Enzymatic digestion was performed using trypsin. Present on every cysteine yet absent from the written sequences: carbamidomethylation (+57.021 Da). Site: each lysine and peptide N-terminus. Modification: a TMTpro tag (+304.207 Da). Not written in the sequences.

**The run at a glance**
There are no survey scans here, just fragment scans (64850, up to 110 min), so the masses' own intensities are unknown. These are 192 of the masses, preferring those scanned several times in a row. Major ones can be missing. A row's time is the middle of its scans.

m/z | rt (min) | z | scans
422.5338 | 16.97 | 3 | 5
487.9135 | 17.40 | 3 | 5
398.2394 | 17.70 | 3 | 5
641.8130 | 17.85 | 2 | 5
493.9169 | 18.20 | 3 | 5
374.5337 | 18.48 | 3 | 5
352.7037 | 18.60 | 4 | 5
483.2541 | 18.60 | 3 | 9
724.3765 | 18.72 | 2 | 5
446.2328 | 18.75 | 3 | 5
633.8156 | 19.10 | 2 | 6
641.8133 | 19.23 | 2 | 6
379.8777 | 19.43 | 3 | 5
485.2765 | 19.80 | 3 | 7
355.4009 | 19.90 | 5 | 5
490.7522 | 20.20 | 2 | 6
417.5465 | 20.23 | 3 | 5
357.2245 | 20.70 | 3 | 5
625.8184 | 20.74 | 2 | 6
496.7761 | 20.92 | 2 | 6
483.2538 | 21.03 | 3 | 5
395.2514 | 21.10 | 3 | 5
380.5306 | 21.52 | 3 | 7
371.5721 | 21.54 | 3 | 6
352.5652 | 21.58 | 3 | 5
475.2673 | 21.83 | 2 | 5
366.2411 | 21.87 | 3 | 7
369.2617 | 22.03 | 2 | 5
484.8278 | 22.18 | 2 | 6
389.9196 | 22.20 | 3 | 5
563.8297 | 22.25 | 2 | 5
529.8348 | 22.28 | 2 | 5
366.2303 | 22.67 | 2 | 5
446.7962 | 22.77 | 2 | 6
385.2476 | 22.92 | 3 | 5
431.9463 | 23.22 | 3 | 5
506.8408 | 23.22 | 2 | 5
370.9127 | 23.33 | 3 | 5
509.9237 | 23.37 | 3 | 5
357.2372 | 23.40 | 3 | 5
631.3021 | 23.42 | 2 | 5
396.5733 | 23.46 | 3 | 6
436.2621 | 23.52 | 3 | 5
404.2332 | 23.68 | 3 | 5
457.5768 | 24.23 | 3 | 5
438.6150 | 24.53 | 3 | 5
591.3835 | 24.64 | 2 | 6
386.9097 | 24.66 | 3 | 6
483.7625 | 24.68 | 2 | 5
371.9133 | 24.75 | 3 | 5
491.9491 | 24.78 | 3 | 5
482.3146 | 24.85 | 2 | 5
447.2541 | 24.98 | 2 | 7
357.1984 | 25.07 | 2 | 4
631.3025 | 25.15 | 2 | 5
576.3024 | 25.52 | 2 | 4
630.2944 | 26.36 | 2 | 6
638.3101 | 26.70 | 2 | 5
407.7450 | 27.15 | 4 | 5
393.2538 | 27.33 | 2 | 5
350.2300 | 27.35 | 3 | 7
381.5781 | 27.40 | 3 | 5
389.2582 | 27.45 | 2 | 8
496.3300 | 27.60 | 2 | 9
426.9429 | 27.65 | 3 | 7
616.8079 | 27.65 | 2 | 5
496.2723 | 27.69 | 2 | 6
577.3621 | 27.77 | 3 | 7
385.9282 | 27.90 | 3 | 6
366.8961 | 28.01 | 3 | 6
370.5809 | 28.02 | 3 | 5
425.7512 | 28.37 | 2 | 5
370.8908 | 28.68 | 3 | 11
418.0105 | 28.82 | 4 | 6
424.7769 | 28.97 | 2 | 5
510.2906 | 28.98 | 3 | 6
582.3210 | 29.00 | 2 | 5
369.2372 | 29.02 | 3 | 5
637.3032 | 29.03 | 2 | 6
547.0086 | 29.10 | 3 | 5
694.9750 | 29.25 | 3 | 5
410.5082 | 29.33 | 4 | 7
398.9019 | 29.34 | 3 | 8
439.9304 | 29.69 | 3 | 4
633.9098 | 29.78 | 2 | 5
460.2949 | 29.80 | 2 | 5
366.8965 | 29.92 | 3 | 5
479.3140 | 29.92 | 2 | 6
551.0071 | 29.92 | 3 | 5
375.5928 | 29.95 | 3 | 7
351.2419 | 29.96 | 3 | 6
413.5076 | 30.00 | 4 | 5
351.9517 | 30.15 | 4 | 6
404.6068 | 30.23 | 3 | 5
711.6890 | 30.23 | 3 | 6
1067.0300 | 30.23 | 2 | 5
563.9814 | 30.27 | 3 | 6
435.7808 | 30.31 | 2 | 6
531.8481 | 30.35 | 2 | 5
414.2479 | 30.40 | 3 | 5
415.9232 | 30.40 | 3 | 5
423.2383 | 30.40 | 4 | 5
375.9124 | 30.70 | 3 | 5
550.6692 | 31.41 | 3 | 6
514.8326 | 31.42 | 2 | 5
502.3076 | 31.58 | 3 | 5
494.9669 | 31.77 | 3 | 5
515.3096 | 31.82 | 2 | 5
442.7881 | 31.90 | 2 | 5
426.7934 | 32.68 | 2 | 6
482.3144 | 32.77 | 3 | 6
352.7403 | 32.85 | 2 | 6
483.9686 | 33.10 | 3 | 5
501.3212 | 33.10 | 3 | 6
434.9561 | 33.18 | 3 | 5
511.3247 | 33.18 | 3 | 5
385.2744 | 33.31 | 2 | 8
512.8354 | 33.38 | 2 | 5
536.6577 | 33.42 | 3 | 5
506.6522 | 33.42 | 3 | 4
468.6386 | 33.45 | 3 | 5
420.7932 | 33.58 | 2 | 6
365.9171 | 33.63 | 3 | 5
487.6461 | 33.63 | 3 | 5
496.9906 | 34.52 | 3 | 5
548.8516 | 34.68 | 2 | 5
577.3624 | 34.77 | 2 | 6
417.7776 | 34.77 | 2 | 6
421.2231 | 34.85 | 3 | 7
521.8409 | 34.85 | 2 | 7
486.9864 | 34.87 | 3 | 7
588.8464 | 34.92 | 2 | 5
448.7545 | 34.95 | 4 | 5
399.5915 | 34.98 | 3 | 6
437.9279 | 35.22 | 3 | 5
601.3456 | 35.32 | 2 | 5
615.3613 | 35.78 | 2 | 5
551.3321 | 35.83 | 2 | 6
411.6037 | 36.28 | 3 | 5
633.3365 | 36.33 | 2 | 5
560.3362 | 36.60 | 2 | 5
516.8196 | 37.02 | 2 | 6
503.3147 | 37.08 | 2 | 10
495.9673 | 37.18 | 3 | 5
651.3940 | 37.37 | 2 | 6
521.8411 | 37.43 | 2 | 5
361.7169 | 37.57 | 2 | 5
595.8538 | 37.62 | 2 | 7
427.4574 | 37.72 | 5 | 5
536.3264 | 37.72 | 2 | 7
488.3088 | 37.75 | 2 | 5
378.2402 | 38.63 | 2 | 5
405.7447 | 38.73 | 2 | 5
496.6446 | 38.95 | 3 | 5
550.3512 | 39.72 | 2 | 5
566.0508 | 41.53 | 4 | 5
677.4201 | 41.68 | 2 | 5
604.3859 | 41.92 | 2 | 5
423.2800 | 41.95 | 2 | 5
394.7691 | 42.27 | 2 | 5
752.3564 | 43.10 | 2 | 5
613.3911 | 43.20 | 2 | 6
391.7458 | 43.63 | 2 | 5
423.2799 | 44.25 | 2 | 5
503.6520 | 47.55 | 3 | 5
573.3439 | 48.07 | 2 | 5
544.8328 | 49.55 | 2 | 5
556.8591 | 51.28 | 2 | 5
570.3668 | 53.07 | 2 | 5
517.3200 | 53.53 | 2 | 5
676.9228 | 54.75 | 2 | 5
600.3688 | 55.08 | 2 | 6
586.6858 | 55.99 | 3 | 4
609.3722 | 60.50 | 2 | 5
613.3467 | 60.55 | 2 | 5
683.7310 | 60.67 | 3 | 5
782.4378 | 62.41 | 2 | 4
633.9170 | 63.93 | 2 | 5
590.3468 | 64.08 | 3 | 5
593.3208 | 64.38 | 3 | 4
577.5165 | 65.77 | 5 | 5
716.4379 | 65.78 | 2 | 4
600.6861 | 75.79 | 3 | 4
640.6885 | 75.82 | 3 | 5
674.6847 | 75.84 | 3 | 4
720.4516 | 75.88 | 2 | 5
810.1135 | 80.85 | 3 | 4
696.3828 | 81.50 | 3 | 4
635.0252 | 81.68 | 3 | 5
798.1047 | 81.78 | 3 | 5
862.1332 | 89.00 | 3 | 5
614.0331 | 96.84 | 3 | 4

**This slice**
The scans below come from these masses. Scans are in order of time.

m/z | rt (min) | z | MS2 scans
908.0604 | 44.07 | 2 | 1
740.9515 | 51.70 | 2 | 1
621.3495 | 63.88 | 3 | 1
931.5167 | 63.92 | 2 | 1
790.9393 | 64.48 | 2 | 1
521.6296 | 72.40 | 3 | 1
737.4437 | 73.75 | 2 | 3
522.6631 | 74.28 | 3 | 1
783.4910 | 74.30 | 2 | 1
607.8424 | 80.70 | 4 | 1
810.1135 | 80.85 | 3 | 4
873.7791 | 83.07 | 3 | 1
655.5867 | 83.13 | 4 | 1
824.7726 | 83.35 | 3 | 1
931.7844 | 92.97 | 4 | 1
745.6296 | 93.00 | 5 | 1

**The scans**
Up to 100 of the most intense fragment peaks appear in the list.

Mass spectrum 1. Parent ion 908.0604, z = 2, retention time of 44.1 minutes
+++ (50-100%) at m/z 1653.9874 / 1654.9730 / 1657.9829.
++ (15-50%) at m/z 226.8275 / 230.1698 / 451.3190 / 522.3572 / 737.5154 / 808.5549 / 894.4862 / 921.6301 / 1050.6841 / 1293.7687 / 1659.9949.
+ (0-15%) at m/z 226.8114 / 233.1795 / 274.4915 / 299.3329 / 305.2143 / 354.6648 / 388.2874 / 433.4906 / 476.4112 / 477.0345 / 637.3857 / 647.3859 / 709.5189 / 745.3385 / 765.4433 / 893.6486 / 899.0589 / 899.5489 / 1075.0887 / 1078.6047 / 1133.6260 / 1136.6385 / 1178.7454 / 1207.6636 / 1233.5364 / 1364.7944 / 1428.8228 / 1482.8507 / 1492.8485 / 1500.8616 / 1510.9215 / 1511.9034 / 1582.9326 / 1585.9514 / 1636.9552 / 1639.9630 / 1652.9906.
Putative peptide: KAIEQDAK - 0.99
Fragment assignments: 1293.7687 is b_6, 522.3572 is y_2, 737.5154 is b_1, 894.4862 is y_5, 451.3190 is y_1, 921.6301 is b_3, 808.5549 is b_2, 1050.6841 is b_4, 1078.6047 is y_7, 899.0589 is parent-H2O++, 765.4433 is y_4, 1364.7944 is b_7, 647.3859 is b_6++, 305.2143 is intact tag, 637.3857 is y_3, 899.5489 is parent-NH3++, 1178.7454 is b_5, 709.5189 is a_1, 893.6486 is a_3

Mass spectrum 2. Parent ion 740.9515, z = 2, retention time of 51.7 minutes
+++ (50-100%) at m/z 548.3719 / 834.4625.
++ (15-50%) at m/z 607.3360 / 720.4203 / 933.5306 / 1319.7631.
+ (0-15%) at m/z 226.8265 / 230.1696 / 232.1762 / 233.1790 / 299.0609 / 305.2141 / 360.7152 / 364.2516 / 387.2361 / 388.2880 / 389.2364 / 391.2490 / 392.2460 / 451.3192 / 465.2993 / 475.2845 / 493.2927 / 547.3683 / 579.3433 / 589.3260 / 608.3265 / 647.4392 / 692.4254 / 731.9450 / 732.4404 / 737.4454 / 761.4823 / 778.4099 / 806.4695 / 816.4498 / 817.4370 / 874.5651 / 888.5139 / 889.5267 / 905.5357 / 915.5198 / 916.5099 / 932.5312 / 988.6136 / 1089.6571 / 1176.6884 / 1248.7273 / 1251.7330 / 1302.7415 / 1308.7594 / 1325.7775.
Putative peptide: STNINVPK - 0.99
Fragment assignments: 548.3719 is y_2, 834.4625 is b_5, 933.5306 is b_6, 607.3360 is b_3, 720.4203 is b_4, 761.4823 is y_4, 905.5357 is a_6, 392.2460 is b_1, 647.4392 is y_3, 732.4404 is parent-NH3++, 692.4254 is a_4, 451.3192 is y_1, 305.2141 is intact tag, 493.2927 is b_2, 806.4695 is a_5, 874.5651 is y_5, 579.3433 is a_3, 817.4370 is b_5-NH3, 988.6136 is y_6, 916.5099 is b_6-NH3, 1089.6571 is y_7, 364.2516 is a_1, 731.9450 is parent-H2O++, 915.5198 is b_6-H2O, 589.3260 is b_3-H2O, 816.4498 is b_5-H2O, 465.2993 is a_2, 475.2845 is b_2-H2O

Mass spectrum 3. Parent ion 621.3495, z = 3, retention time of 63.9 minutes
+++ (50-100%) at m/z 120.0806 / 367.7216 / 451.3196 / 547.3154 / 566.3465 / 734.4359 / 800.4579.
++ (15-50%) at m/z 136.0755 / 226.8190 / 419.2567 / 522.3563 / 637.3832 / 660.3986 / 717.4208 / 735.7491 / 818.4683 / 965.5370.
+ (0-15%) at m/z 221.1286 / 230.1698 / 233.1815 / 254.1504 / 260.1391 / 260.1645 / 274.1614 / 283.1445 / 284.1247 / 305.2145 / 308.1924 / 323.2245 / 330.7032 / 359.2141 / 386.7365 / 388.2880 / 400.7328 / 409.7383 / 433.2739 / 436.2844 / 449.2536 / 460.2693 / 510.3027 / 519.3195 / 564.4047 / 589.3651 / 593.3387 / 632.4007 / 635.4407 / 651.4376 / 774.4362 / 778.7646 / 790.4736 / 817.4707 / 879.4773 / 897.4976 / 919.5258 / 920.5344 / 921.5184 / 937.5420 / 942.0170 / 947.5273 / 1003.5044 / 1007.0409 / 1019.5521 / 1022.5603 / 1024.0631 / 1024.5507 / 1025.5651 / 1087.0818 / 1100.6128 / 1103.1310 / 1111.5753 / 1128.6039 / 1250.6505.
Putative peptide: NQIGTFYPADK - 0.99
Fragment assignments: 734.4359 is y_4, 547.3154 is b_2, 451.3196 is y_1, 566.3465 is y_2, 120.0806 is immonium F, 367.7216 is y_4++, 800.4579 is b_5-H2O, 637.3832 is y_3, 136.0755 is immonium Y, 818.4683 is b_5, 660.3986 is b_3, 717.4208 is b_4, 965.5370 is b_6, 419.2567 is b_1, 937.5420 is a_6, 947.5273 is b_6-H2O, 305.2145 is intact tag, 632.4007 is a_3, 519.3195 is a_2, 449.2536 is y_5++, 790.4736 is a_5, 897.4976 is y_5, 1128.6039 is b_7, 284.1247 is internal-PAD, 1111.5753 is b_7-NH3

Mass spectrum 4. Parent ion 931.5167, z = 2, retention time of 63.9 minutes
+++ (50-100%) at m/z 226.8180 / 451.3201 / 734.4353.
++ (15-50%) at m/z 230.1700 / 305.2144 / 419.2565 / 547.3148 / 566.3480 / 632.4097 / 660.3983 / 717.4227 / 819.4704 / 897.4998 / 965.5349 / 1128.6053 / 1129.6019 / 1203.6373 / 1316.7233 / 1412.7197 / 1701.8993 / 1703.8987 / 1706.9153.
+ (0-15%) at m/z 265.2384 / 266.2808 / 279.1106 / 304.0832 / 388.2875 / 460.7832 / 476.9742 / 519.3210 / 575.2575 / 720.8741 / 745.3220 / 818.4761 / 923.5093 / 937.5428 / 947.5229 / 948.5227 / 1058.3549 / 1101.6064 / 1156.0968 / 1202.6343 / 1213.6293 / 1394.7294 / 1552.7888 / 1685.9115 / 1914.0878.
Same neutral mass as scan 3, at another charge and at about the same time. The peaks in common include that scan's b_4, b_5, b_6, b_7, y_1, y_2, y_4 and y_5.
Putative peptide: NQIGTFYPADK - 0.99
Fragment assignments: 734.4353 is y_4, 451.3201 is y_1, 547.3148 is b_2, 660.3983 is b_3, 419.2565 is b_1, 1129.6019 is b_7 M+1, 1128.6053 is b_7, 965.5349 is b_6, 897.4998 is y_5, 305.2144 is intact tag, 566.3480 is y_2, 717.4227 is b_4, 632.4097 is a_3, 519.3210 is a_2, 1202.6343 is y_8, 818.4761 is b_5, 948.5227 is b_6-H2O M+1, 937.5428 is a_6, 947.5229 is b_6-H2O

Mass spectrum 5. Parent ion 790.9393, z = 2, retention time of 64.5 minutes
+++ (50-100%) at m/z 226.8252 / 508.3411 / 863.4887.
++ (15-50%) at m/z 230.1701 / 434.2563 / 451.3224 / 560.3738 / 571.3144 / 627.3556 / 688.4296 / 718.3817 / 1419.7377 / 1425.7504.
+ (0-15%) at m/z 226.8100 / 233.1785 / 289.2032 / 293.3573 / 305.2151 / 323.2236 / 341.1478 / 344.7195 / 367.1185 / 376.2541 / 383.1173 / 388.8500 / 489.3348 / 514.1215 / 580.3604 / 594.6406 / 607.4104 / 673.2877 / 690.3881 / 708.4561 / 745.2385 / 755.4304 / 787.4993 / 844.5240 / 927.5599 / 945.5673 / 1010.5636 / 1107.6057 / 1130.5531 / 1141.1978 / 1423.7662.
Putative peptide: EHFPWEK - 0.95
Fragment assignments: 863.4887 is y_4, 571.3144 is b_2, 451.3224 is y_1, 718.3817 is b_3, 434.2563 is b_1, 305.2151 is intact tag, 690.3881 is a_3, 1010.5636 is y_5, 580.3604 is y_2, 1130.5531 is b_6

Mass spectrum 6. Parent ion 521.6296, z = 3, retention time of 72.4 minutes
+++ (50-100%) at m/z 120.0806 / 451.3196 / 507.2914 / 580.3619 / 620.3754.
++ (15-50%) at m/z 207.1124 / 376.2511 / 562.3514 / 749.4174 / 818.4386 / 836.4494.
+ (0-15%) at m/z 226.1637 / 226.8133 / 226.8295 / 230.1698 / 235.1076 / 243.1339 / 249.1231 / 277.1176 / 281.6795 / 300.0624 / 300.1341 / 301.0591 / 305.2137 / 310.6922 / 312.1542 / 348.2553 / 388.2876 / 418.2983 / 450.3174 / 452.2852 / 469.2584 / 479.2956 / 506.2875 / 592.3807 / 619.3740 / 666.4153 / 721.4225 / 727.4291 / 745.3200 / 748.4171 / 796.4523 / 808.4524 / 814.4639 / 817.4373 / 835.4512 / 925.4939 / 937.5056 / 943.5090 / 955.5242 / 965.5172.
Putative peptide: AMLESFEK - 0.99
Fragment assignments: 507.2914 is b_2, 451.3196 is y_1, 580.3619 is y_2, 620.3754 is b_3, 120.0806 is immonium F, 376.2511 is b_1, 749.4174 is b_4, 818.4386 is b_5-H2O, 207.1124 is internal-SF-CO, 836.4494 is b_5, 562.3514 is y_2-H2O, 727.4291 is y_3, 592.3807 is a_3, 305.2137 is intact tag, 814.4639 is y_4, 281.6795 is y_2-H2O++, 249.1231 is internal-FE-CO, 348.2553 is a_1, 721.4225 is a_4, 479.2956 is a_2, 277.1176 is internal-FE, 808.4524 is a_5, 235.1076 is internal-SF, 243.1339 is internal-LE, 226.1637 is y_1++, 796.4523 is y_4-H2O, 943.5090 is y_5, 925.4939 is y_5-H2O

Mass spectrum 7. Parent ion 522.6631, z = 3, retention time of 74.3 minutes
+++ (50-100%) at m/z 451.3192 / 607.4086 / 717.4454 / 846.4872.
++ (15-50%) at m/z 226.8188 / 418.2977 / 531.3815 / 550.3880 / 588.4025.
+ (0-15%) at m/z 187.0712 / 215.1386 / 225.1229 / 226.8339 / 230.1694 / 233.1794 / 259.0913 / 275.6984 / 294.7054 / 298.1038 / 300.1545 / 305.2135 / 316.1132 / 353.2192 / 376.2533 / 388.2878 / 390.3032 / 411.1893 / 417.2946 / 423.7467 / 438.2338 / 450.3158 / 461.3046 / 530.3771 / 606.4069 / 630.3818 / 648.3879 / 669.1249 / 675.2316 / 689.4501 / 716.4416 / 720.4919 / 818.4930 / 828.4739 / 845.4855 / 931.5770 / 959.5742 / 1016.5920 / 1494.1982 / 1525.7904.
Putative peptide: IIGEQ(+0.98)LGVK - 0.99
Fragment assignments: 451.3192 is y_1, 846.4872 is b_5, 607.4086 is y_3, 717.4454 is b_4, 418.2977 is b_1, 531.3815 is b_2, 588.4025 is b_3, 550.3880 is y_2, 818.4930 is a_5, 390.3032 is a_1, 1016.5920 is b_7, 187.0712 is internal-GE, 305.2135 is intact tag, 689.4501 is a_4, 720.4919 is y_4, 959.5742 is b_6, 259.0913 is internal-EQ(+0.98), 828.4739 is b_5-H2O, 316.1132 is internal-GEQ(+0.98), 300.1545 is internal-IGE, 275.6984 is y_2++, 931.5770 is a_6, 298.1038 is internal-GEQ(+0.98)-H2O

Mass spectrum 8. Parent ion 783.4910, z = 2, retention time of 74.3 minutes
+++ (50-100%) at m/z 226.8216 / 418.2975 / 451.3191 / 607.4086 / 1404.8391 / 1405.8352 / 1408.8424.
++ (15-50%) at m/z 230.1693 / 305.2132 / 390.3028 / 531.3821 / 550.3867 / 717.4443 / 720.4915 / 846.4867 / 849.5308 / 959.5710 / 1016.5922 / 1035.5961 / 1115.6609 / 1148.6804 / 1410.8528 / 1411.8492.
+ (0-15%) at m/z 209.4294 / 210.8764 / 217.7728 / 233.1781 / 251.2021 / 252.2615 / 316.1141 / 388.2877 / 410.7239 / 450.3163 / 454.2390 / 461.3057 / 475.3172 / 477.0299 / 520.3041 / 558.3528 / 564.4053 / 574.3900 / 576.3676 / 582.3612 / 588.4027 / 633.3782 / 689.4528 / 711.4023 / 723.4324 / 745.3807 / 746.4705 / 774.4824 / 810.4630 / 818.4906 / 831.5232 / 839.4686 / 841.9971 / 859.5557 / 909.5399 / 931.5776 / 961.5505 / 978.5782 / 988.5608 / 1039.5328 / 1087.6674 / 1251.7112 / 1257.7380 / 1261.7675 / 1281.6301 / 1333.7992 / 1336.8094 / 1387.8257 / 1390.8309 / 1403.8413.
The same neutral mass as scan 7, in a different charge state and at about the same time. The peaks in common include scan 7's b_4, b_5, b_6, b_7, y_1, y_2, y_3 and y_4.
Putative peptide: IIGEQ(+0.98)LGVK - 0.99
Fragment assignments: 418.2975 is b_1, 451.3191 is y_1, 607.4086 is y_3, 846.4867 is b_5, 1148.6804 is y_8, 531.3821 is b_2, 305.2132 is intact tag, 1035.5961 is y_7, 959.5710 is b_6, 1016.5922 is b_7, 1115.6609 is b_8, 390.3028 is a_1, 717.4443 is b_4, 720.4915 is y_4, 849.5308 is y_5, 550.3867 is y_2, 774.4824 is parent-H2O++, 588.4027 is b_3, 818.4906 is a_5, 1087.6674 is a_8, 978.5782 is y_6, 316.1141 is internal-GEQ(+0.98), 689.4528 is a_4, 931.5776 is a_6, 961.5505 is y_6-NH3

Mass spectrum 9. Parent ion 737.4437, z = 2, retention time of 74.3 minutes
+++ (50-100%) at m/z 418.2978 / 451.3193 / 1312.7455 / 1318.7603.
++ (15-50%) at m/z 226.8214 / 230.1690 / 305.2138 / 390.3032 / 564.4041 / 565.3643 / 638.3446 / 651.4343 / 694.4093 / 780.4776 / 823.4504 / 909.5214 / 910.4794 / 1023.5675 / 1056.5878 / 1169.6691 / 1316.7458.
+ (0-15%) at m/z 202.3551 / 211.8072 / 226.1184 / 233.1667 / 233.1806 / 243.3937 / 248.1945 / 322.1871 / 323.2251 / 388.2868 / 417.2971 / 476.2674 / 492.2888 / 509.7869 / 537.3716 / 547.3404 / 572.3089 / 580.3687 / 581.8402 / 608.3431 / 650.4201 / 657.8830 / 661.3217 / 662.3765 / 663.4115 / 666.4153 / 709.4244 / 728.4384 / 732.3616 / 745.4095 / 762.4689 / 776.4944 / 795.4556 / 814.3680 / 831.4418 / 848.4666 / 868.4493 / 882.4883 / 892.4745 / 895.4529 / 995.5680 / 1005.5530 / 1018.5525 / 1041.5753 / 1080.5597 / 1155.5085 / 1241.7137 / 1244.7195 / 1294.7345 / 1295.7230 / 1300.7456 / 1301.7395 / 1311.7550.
Putative peptide: LFEESLK - 0.99
Fragment assignments: 451.3193 is y_1, 418.2978 is b_1, 1056.5878 is y_6, 823.4504 is b_4, 910.4794 is b_5, 651.4343 is y_3, 305.2138 is intact tag, 694.4093 is b_3, 565.3643 is b_2, 564.4041 is y_2, 780.4776 is y_4, 390.3032 is a_1, 1023.5675 is b_6, 909.5214 is y_5, 728.4384 is parent-H2O++, 1005.5530 is b_6-H2O, 795.4556 is a_4, 995.5680 is a_6, 666.4153 is a_3, 762.4689 is y_4-H2O, 892.4745 is b_5-H2O, 882.4883 is a_5, 537.3716 is a_2

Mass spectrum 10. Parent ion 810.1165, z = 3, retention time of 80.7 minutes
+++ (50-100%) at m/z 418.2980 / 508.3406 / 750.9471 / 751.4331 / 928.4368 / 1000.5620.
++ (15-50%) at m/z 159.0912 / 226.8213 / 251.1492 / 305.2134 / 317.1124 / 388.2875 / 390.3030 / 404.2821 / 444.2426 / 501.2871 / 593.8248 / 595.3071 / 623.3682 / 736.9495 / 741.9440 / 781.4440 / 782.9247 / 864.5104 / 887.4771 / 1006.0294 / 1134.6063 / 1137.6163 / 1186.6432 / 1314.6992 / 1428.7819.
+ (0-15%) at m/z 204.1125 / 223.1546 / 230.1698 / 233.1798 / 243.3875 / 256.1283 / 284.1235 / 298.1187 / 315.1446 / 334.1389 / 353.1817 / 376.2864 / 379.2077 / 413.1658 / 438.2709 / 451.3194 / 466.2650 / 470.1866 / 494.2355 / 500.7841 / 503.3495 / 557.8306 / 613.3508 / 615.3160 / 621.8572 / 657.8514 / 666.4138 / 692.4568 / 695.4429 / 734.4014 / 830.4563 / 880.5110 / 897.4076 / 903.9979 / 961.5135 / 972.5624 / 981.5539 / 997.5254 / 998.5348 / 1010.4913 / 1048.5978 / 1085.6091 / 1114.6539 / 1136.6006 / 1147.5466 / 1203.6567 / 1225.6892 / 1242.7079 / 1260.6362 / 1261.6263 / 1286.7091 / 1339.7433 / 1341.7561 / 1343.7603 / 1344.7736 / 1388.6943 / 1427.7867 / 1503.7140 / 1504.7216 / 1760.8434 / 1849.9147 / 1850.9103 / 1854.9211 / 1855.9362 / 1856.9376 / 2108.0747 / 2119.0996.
Putative peptide: LPGEEGLWQIHLQDGK - 0.99
Fragment assignments: 418.2980 is b_1, 751.4331 is y_4, 1000.5620 is b_7, 508.3406 is y_2, 864.5104 is y_5, 159.0912 is immonium W, 305.2134 is intact tag, 887.4771 is b_6, 623.3682 is y_3, 390.3030 is a_1, 501.2871 is y_6++, 1006.0294 is y_15++, 1314.6992 is b_9, 1428.7819 is y_9, 1186.6432 is b_8, 782.9247 is b_11++, 251.1492 is internal-IH, 1427.7867 is b_10, 315.1446 is internal-WQ, 734.4014 is y_4-NH3, 830.4563 is b_5, 1114.6539 is y_7, 451.3194 is y_1, 557.8306 is y_7++, 972.5624 is a_7, 223.1546 is internal-IH-CO, 494.2355 is internal-HLQD, 413.1658 is internal-PGEE, 1242.7079 is y_8, 470.1866 is internal-PGEEG, 284.1235 is internal-PGE, 379.2077 is internal-QIH, 1286.7091 is a_9, 613.3508 is y_8-NH3++, 997.5254 is y_15-NH3++, 1225.6892 is y_8-NH3, 621.8572 is y_8++

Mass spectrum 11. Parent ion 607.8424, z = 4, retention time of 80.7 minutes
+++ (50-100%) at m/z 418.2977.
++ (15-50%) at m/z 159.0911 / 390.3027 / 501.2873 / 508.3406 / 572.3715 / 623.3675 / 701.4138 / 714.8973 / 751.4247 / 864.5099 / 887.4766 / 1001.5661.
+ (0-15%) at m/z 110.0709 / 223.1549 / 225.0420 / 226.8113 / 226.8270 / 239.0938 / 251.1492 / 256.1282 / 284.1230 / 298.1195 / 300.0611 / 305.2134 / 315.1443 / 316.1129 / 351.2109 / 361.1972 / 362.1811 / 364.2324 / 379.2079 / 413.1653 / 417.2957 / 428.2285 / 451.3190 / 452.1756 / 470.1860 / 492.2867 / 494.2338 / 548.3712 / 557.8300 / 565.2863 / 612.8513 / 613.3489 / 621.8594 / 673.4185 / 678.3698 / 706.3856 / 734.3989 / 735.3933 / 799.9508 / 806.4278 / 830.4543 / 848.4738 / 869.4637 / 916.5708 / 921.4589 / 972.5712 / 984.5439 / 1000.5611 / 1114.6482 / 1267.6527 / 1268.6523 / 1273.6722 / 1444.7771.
The same neutral mass as scan 10, at another charge and at about the same time. Shared peaks include that scan's y_2, y_3, y_4, y_5, y_6++, y_7, y_7++ and y_8++.
Putative peptide: LPGEEGLWQIHLQDGK - 0.99
Fragment assignments: 418.2977 is b_1, 701.4138 is b_4, 887.4766 is b_6, 751.4247 is y_4, 501.2873 is y_6++, 714.8973 is y_9++, 572.3715 is b_3, 623.3675 is y_3, 508.3406 is y_2, 864.5099 is y_5, 159.0911 is immonium W, 1001.5661 is y_6, 390.3027 is a_1, 284.1230 is internal-PGE, 557.8300 is y_7++, 251.1492 is internal-IH, 305.2134 is intact tag, 613.3489 is y_8-NH3++, 315.1443 is internal-WQ, 451.3190 is y_1, 1000.5611 is b_7, 621.8594 is y_8++, 830.4543 is b_5, 799.9508 is y_11++, 379.2079 is internal-QIH, 110.0709 is immonium H, 612.8513 is y_8-H2O++, 734.3989 is y_4-NH3, 413.1653 is internal-PGEE, 565.2863 is internal-WQIH, 428.2285 is internal-LWQ, 364.2324 is internal-IHL, 223.1549 is internal-IH-CO, 706.3856 is y_9-NH3++, 673.4185 is a_4, 470.1860 is internal-PGEEG, 1114.6482 is y_7, 492.2867 is y_6-H2O++, 972.5712 is a_7, 494.2338 is internal-HLQD, 316.1129 is internal-GEE, 869.4637 is b_6-H2O, 984.5439 is y_6-NH3

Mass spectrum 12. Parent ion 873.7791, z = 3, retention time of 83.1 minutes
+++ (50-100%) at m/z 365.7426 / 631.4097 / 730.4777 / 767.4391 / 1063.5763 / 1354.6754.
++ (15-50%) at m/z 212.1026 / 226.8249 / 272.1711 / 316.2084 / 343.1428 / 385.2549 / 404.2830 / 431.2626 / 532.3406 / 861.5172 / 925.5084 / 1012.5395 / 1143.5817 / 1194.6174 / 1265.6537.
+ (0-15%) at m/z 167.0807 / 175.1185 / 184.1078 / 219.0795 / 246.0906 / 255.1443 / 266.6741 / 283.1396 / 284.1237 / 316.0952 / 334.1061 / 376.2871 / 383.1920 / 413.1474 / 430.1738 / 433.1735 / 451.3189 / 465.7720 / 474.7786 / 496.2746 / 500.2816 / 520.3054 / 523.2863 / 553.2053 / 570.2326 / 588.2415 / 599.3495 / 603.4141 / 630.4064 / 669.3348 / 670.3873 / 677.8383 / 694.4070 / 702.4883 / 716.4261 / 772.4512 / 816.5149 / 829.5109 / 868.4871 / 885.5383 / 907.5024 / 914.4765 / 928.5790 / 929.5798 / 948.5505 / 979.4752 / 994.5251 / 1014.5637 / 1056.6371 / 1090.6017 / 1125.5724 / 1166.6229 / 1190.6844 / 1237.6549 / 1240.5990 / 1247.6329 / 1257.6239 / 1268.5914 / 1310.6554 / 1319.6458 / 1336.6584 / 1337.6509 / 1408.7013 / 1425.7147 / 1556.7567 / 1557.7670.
Putative peptide: VQVVMSDMAPNMSGTPAVDIPR - 0.99
Fragment assignments: 730.4777 is b_4, 631.4097 is b_3, 767.4391 is y_7, 1354.6754 is y_13, 1063.5763 is b_7, 385.2549 is y_3, 1012.5395 is y_10, 532.3406 is b_2, 212.1026 is internal-PN, 925.5084 is y_9, 272.1711 is y_2, 1265.6537 is b_9, 404.2830 is b_1, 1194.6174 is b_8, 861.5172 is b_5, 1143.5817 is y_11, 343.1428 is internal-PNM, 500.2816 is y_4, 334.1061 is internal-MSD, 383.1920 is internal-PAVD, 316.0952 is internal-MSD-H2O, 1257.6239 is y_12, 1337.6509 is y_13-NH3, 175.1185 is y_1, 948.5505 is b_6, 868.4871 is y_8, 603.4141 is a_3, 255.1443 is y_2-NH3, 184.1078 is internal-PN-CO, 430.1738 is internal-PNMS, 599.3495 is y_5, 588.2415 is internal-PNMSGT, 1425.7147 is y_14, 669.3348 is y_13-NH3++, 994.5251 is y_10-H2O, 433.1735 is internal-VMSD, 496.2746 is internal-PAVDI, 670.3873 is y_6, 376.2871 is a_1, 677.8383 is y_13++, 283.1396 is internal-APN, 1336.6584 is y_13-H2O, 907.5024 is y_9-H2O, 246.0906 is internal-NM, 1237.6549 is a_9, 1166.6229 is a_8, 219.0795 is internal-MS, 1240.5990 is y_12-NH3, 1125.5724 is y_11-H2O, 1247.6329 is b_9-H2O, 1557.7670 is y_15 M+1, 1556.7567 is y_15
Likely interfering peptide: SQPVLVQPGQTGAMNSTLWVGPEIQDK, charge 4, m/z 872.97; its peaks: 451.3189 is y_1, 520.3054 is b_2, 694.4070 is y_3, 716.4261 is b_4, 829.5109 is b_5, 928.5790 is b_6, 1056.6371 is b_7, 1090.6017 is y_7

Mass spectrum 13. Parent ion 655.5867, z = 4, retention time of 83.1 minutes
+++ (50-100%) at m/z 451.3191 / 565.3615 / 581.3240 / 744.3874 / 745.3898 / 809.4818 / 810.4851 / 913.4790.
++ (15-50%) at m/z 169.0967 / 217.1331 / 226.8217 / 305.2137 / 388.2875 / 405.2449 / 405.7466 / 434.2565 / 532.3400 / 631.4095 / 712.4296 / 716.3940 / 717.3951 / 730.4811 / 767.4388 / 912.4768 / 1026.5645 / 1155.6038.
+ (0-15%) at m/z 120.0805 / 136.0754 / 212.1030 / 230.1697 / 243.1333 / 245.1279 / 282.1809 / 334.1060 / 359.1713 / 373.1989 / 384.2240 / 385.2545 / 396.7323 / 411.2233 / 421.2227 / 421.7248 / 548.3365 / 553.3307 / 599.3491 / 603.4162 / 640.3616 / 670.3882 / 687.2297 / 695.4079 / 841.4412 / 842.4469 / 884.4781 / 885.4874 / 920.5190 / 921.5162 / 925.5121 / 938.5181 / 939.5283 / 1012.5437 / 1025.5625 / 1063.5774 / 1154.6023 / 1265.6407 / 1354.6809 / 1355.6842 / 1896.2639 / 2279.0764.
Same neutral mass as scan 12, at another charge and at about the same time. Recurring here: that scan's b_9, y_3, y_5, y_6, y_7, y_9, y_10 and y_13.
Putative peptide: VQVVMSDMAPNMSGTPAVDIPR - 0.90
Fragment assignments: 631.4095 is b_3, 532.3400 is b_2, 305.2137 is intact tag, 767.4388 is y_7, 730.4811 is b_4, 385.2545 is y_3, 384.2240 is y_7++, 670.3882 is y_6, 599.3491 is y_5, 925.5121 is y_9, 1012.5437 is y_10, 1063.5774 is b_7, 1355.6842 is y_13 M+1, 1354.6809 is y_13, 1265.6407 is b_9, 603.4162 is a_3
Likely interfering peptide: EFYPALEPFNK, charge 3, m/z 655.03; its peaks: 451.3191 is y_1, 565.3615 is y_2, 581.3240 is b_2, 712.4296 is y_3, 744.3874 is b_3, 809.4818 is y_4, 841.4412 is b_4, 912.4768 is b_5, 1025.5625 is b_6, 1154.6023 is b_7

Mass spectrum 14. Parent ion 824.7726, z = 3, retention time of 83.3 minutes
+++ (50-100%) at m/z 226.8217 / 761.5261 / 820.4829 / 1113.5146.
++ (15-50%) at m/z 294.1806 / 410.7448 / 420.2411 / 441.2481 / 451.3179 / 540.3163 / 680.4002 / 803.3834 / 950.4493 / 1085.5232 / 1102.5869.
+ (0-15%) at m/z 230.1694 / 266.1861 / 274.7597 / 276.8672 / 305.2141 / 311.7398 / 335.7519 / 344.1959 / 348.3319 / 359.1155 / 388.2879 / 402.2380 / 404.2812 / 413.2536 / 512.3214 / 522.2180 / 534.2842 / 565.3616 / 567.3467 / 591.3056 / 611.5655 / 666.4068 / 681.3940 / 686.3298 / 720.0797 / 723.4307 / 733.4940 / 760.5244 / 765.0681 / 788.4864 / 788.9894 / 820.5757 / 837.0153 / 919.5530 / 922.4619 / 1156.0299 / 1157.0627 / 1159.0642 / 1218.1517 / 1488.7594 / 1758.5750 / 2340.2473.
Putative peptide: N(+0.98)GGGPDFYPPVFVPGTNK - 0.99
Fragment assignments: 820.4829 is y_5, 1113.5146 is b_8, 441.2481 is internal-PPVF, 803.3834 is b_6, 950.4493 is b_7, 410.7448 is y_5++, 451.3179 is y_1, 294.1806 is internal-PPV, 420.2411 is b_1, 540.3163 is internal-PPVFV, 680.4002 is y_10++, 1085.5232 is a_8, 591.3056 is b_4, 723.4307 is y_4, 305.2141 is intact tag, 344.1959 is internal-PVF, 666.4068 is y_3, 922.4619 is a_7, 565.3616 is y_2, 534.2842 is b_3, 919.5530 is y_6

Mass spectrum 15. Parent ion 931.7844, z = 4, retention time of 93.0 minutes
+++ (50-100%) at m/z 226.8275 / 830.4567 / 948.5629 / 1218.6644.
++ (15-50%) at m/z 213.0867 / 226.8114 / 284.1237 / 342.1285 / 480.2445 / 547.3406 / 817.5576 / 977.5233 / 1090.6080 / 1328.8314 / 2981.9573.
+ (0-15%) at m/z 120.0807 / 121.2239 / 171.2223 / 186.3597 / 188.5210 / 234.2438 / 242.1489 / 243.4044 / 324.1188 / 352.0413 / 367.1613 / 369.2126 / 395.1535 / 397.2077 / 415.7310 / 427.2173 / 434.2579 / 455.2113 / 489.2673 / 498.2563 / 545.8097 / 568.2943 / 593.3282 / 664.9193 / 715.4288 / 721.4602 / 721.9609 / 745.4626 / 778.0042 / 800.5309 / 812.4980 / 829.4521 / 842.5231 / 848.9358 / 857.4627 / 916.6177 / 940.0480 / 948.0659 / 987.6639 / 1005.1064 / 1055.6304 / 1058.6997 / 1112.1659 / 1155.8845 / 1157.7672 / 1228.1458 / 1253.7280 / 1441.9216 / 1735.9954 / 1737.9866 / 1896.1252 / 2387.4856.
Putative peptide: ELPADFIQPDAITIPDEIIGNVAAVPIRK - 0.99
Fragment assignments: 948.5629 is y_15++, 830.4567 is b_5, 1218.6644 is b_8, 284.1237 is internal-PAD, 977.5233 is b_6, 547.3406 is b_2, 1090.6080 is b_7, 342.1285 is internal-PDE, 817.5576 is y_4, 1328.8314 is y_10, 213.0867 is internal-PD, 1005.1064 is y_16++, 1058.6997 is y_7, 120.0807 is immonium F, 664.9193 is y_10++, 1055.6304 is y_17++, 455.2113 is internal-IPDE, 1896.1252 is y_15, 721.9609 is y_11++ M+1, 397.2077 is internal-LPAD, 498.2563 is internal-PDAIT, 842.5231 is y_13++, 434.2579 is b_1, 721.4602 is y_11++, 1441.9216 is y_11, 940.0480 is y_15-NH3++, 916.6177 is y_5, 568.2943 is internal-PDEII, 778.0042 is y_12++, 987.6639 is y_6, 1253.7280 is y_21++, 324.1188 is internal-PDE-H2O, 800.5309 is y_4-NH3, 1157.7672 is y_8, 427.2173 is internal-TIPD, 1112.1659 is y_18++, 715.4288 is b_4, 242.1489 is internal-IQ

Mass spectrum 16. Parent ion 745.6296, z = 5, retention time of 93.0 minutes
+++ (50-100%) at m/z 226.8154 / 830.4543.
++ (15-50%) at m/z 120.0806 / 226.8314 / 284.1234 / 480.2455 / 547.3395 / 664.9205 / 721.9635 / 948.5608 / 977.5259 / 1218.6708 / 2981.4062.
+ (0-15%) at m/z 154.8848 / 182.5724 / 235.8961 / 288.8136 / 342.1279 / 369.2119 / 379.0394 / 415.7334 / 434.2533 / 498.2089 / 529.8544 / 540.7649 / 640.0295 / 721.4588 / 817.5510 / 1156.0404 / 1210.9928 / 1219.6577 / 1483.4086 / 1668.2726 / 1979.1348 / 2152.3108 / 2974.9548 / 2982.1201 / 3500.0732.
The same neutral mass as scan 15, at another charge and at about the same time. Recurring here: scan 15's b_2, b_5, b_6, b_8, y_4, y_10++, y_11++ and y_15++.
Putative peptide: ELPADFIQPDAITIPDEIIGNVAAVPIRK - 0.90
Fragment assignments: 830.4543 is b_5, 664.9205 is y_10++, 948.5608 is y_15++, 284.1234 is internal-PAD, 977.5259 is b_6, 1218.6708 is b_8, 547.3395 is b_2, 721.9635 is y_11++ M+1, 120.0806 is immonium F, 529.8544 is y_7++, 342.1279 is internal-PDE, 721.4588 is y_11++, 817.5510 is y_4, 434.2533 is b_1

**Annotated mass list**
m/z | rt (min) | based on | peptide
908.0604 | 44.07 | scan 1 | KAIEQDAK
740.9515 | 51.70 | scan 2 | STNINVPK
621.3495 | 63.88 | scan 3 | NQIGTFYPADK
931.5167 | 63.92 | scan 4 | NQIGTFYPADK
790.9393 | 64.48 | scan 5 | EHFPWEK
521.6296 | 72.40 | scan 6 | AMLESFEK
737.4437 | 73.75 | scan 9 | LFEESLK
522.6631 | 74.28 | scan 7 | IIGEQ(+0.98)LGVK
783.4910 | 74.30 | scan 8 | IIGEQ(+0.98)LGVK
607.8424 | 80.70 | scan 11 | LPGEEGLWQIHLQDGK
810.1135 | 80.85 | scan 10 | LPGEEGLWQIHLQDGK
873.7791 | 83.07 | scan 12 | VQVVMSDMAPNMSGTPAVDIPR
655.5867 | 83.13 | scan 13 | VQVVMSDMAPNMSGTPAVDIPR
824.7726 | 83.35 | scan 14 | N(+0.98)GGGPDFYPPVFVPGTNK
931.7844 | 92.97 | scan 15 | ELPADFIQPDAITIPDEIIGNVAAVPIRK
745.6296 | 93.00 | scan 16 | ELPADFIQPDAITIPDEIIGNVAAVPIRK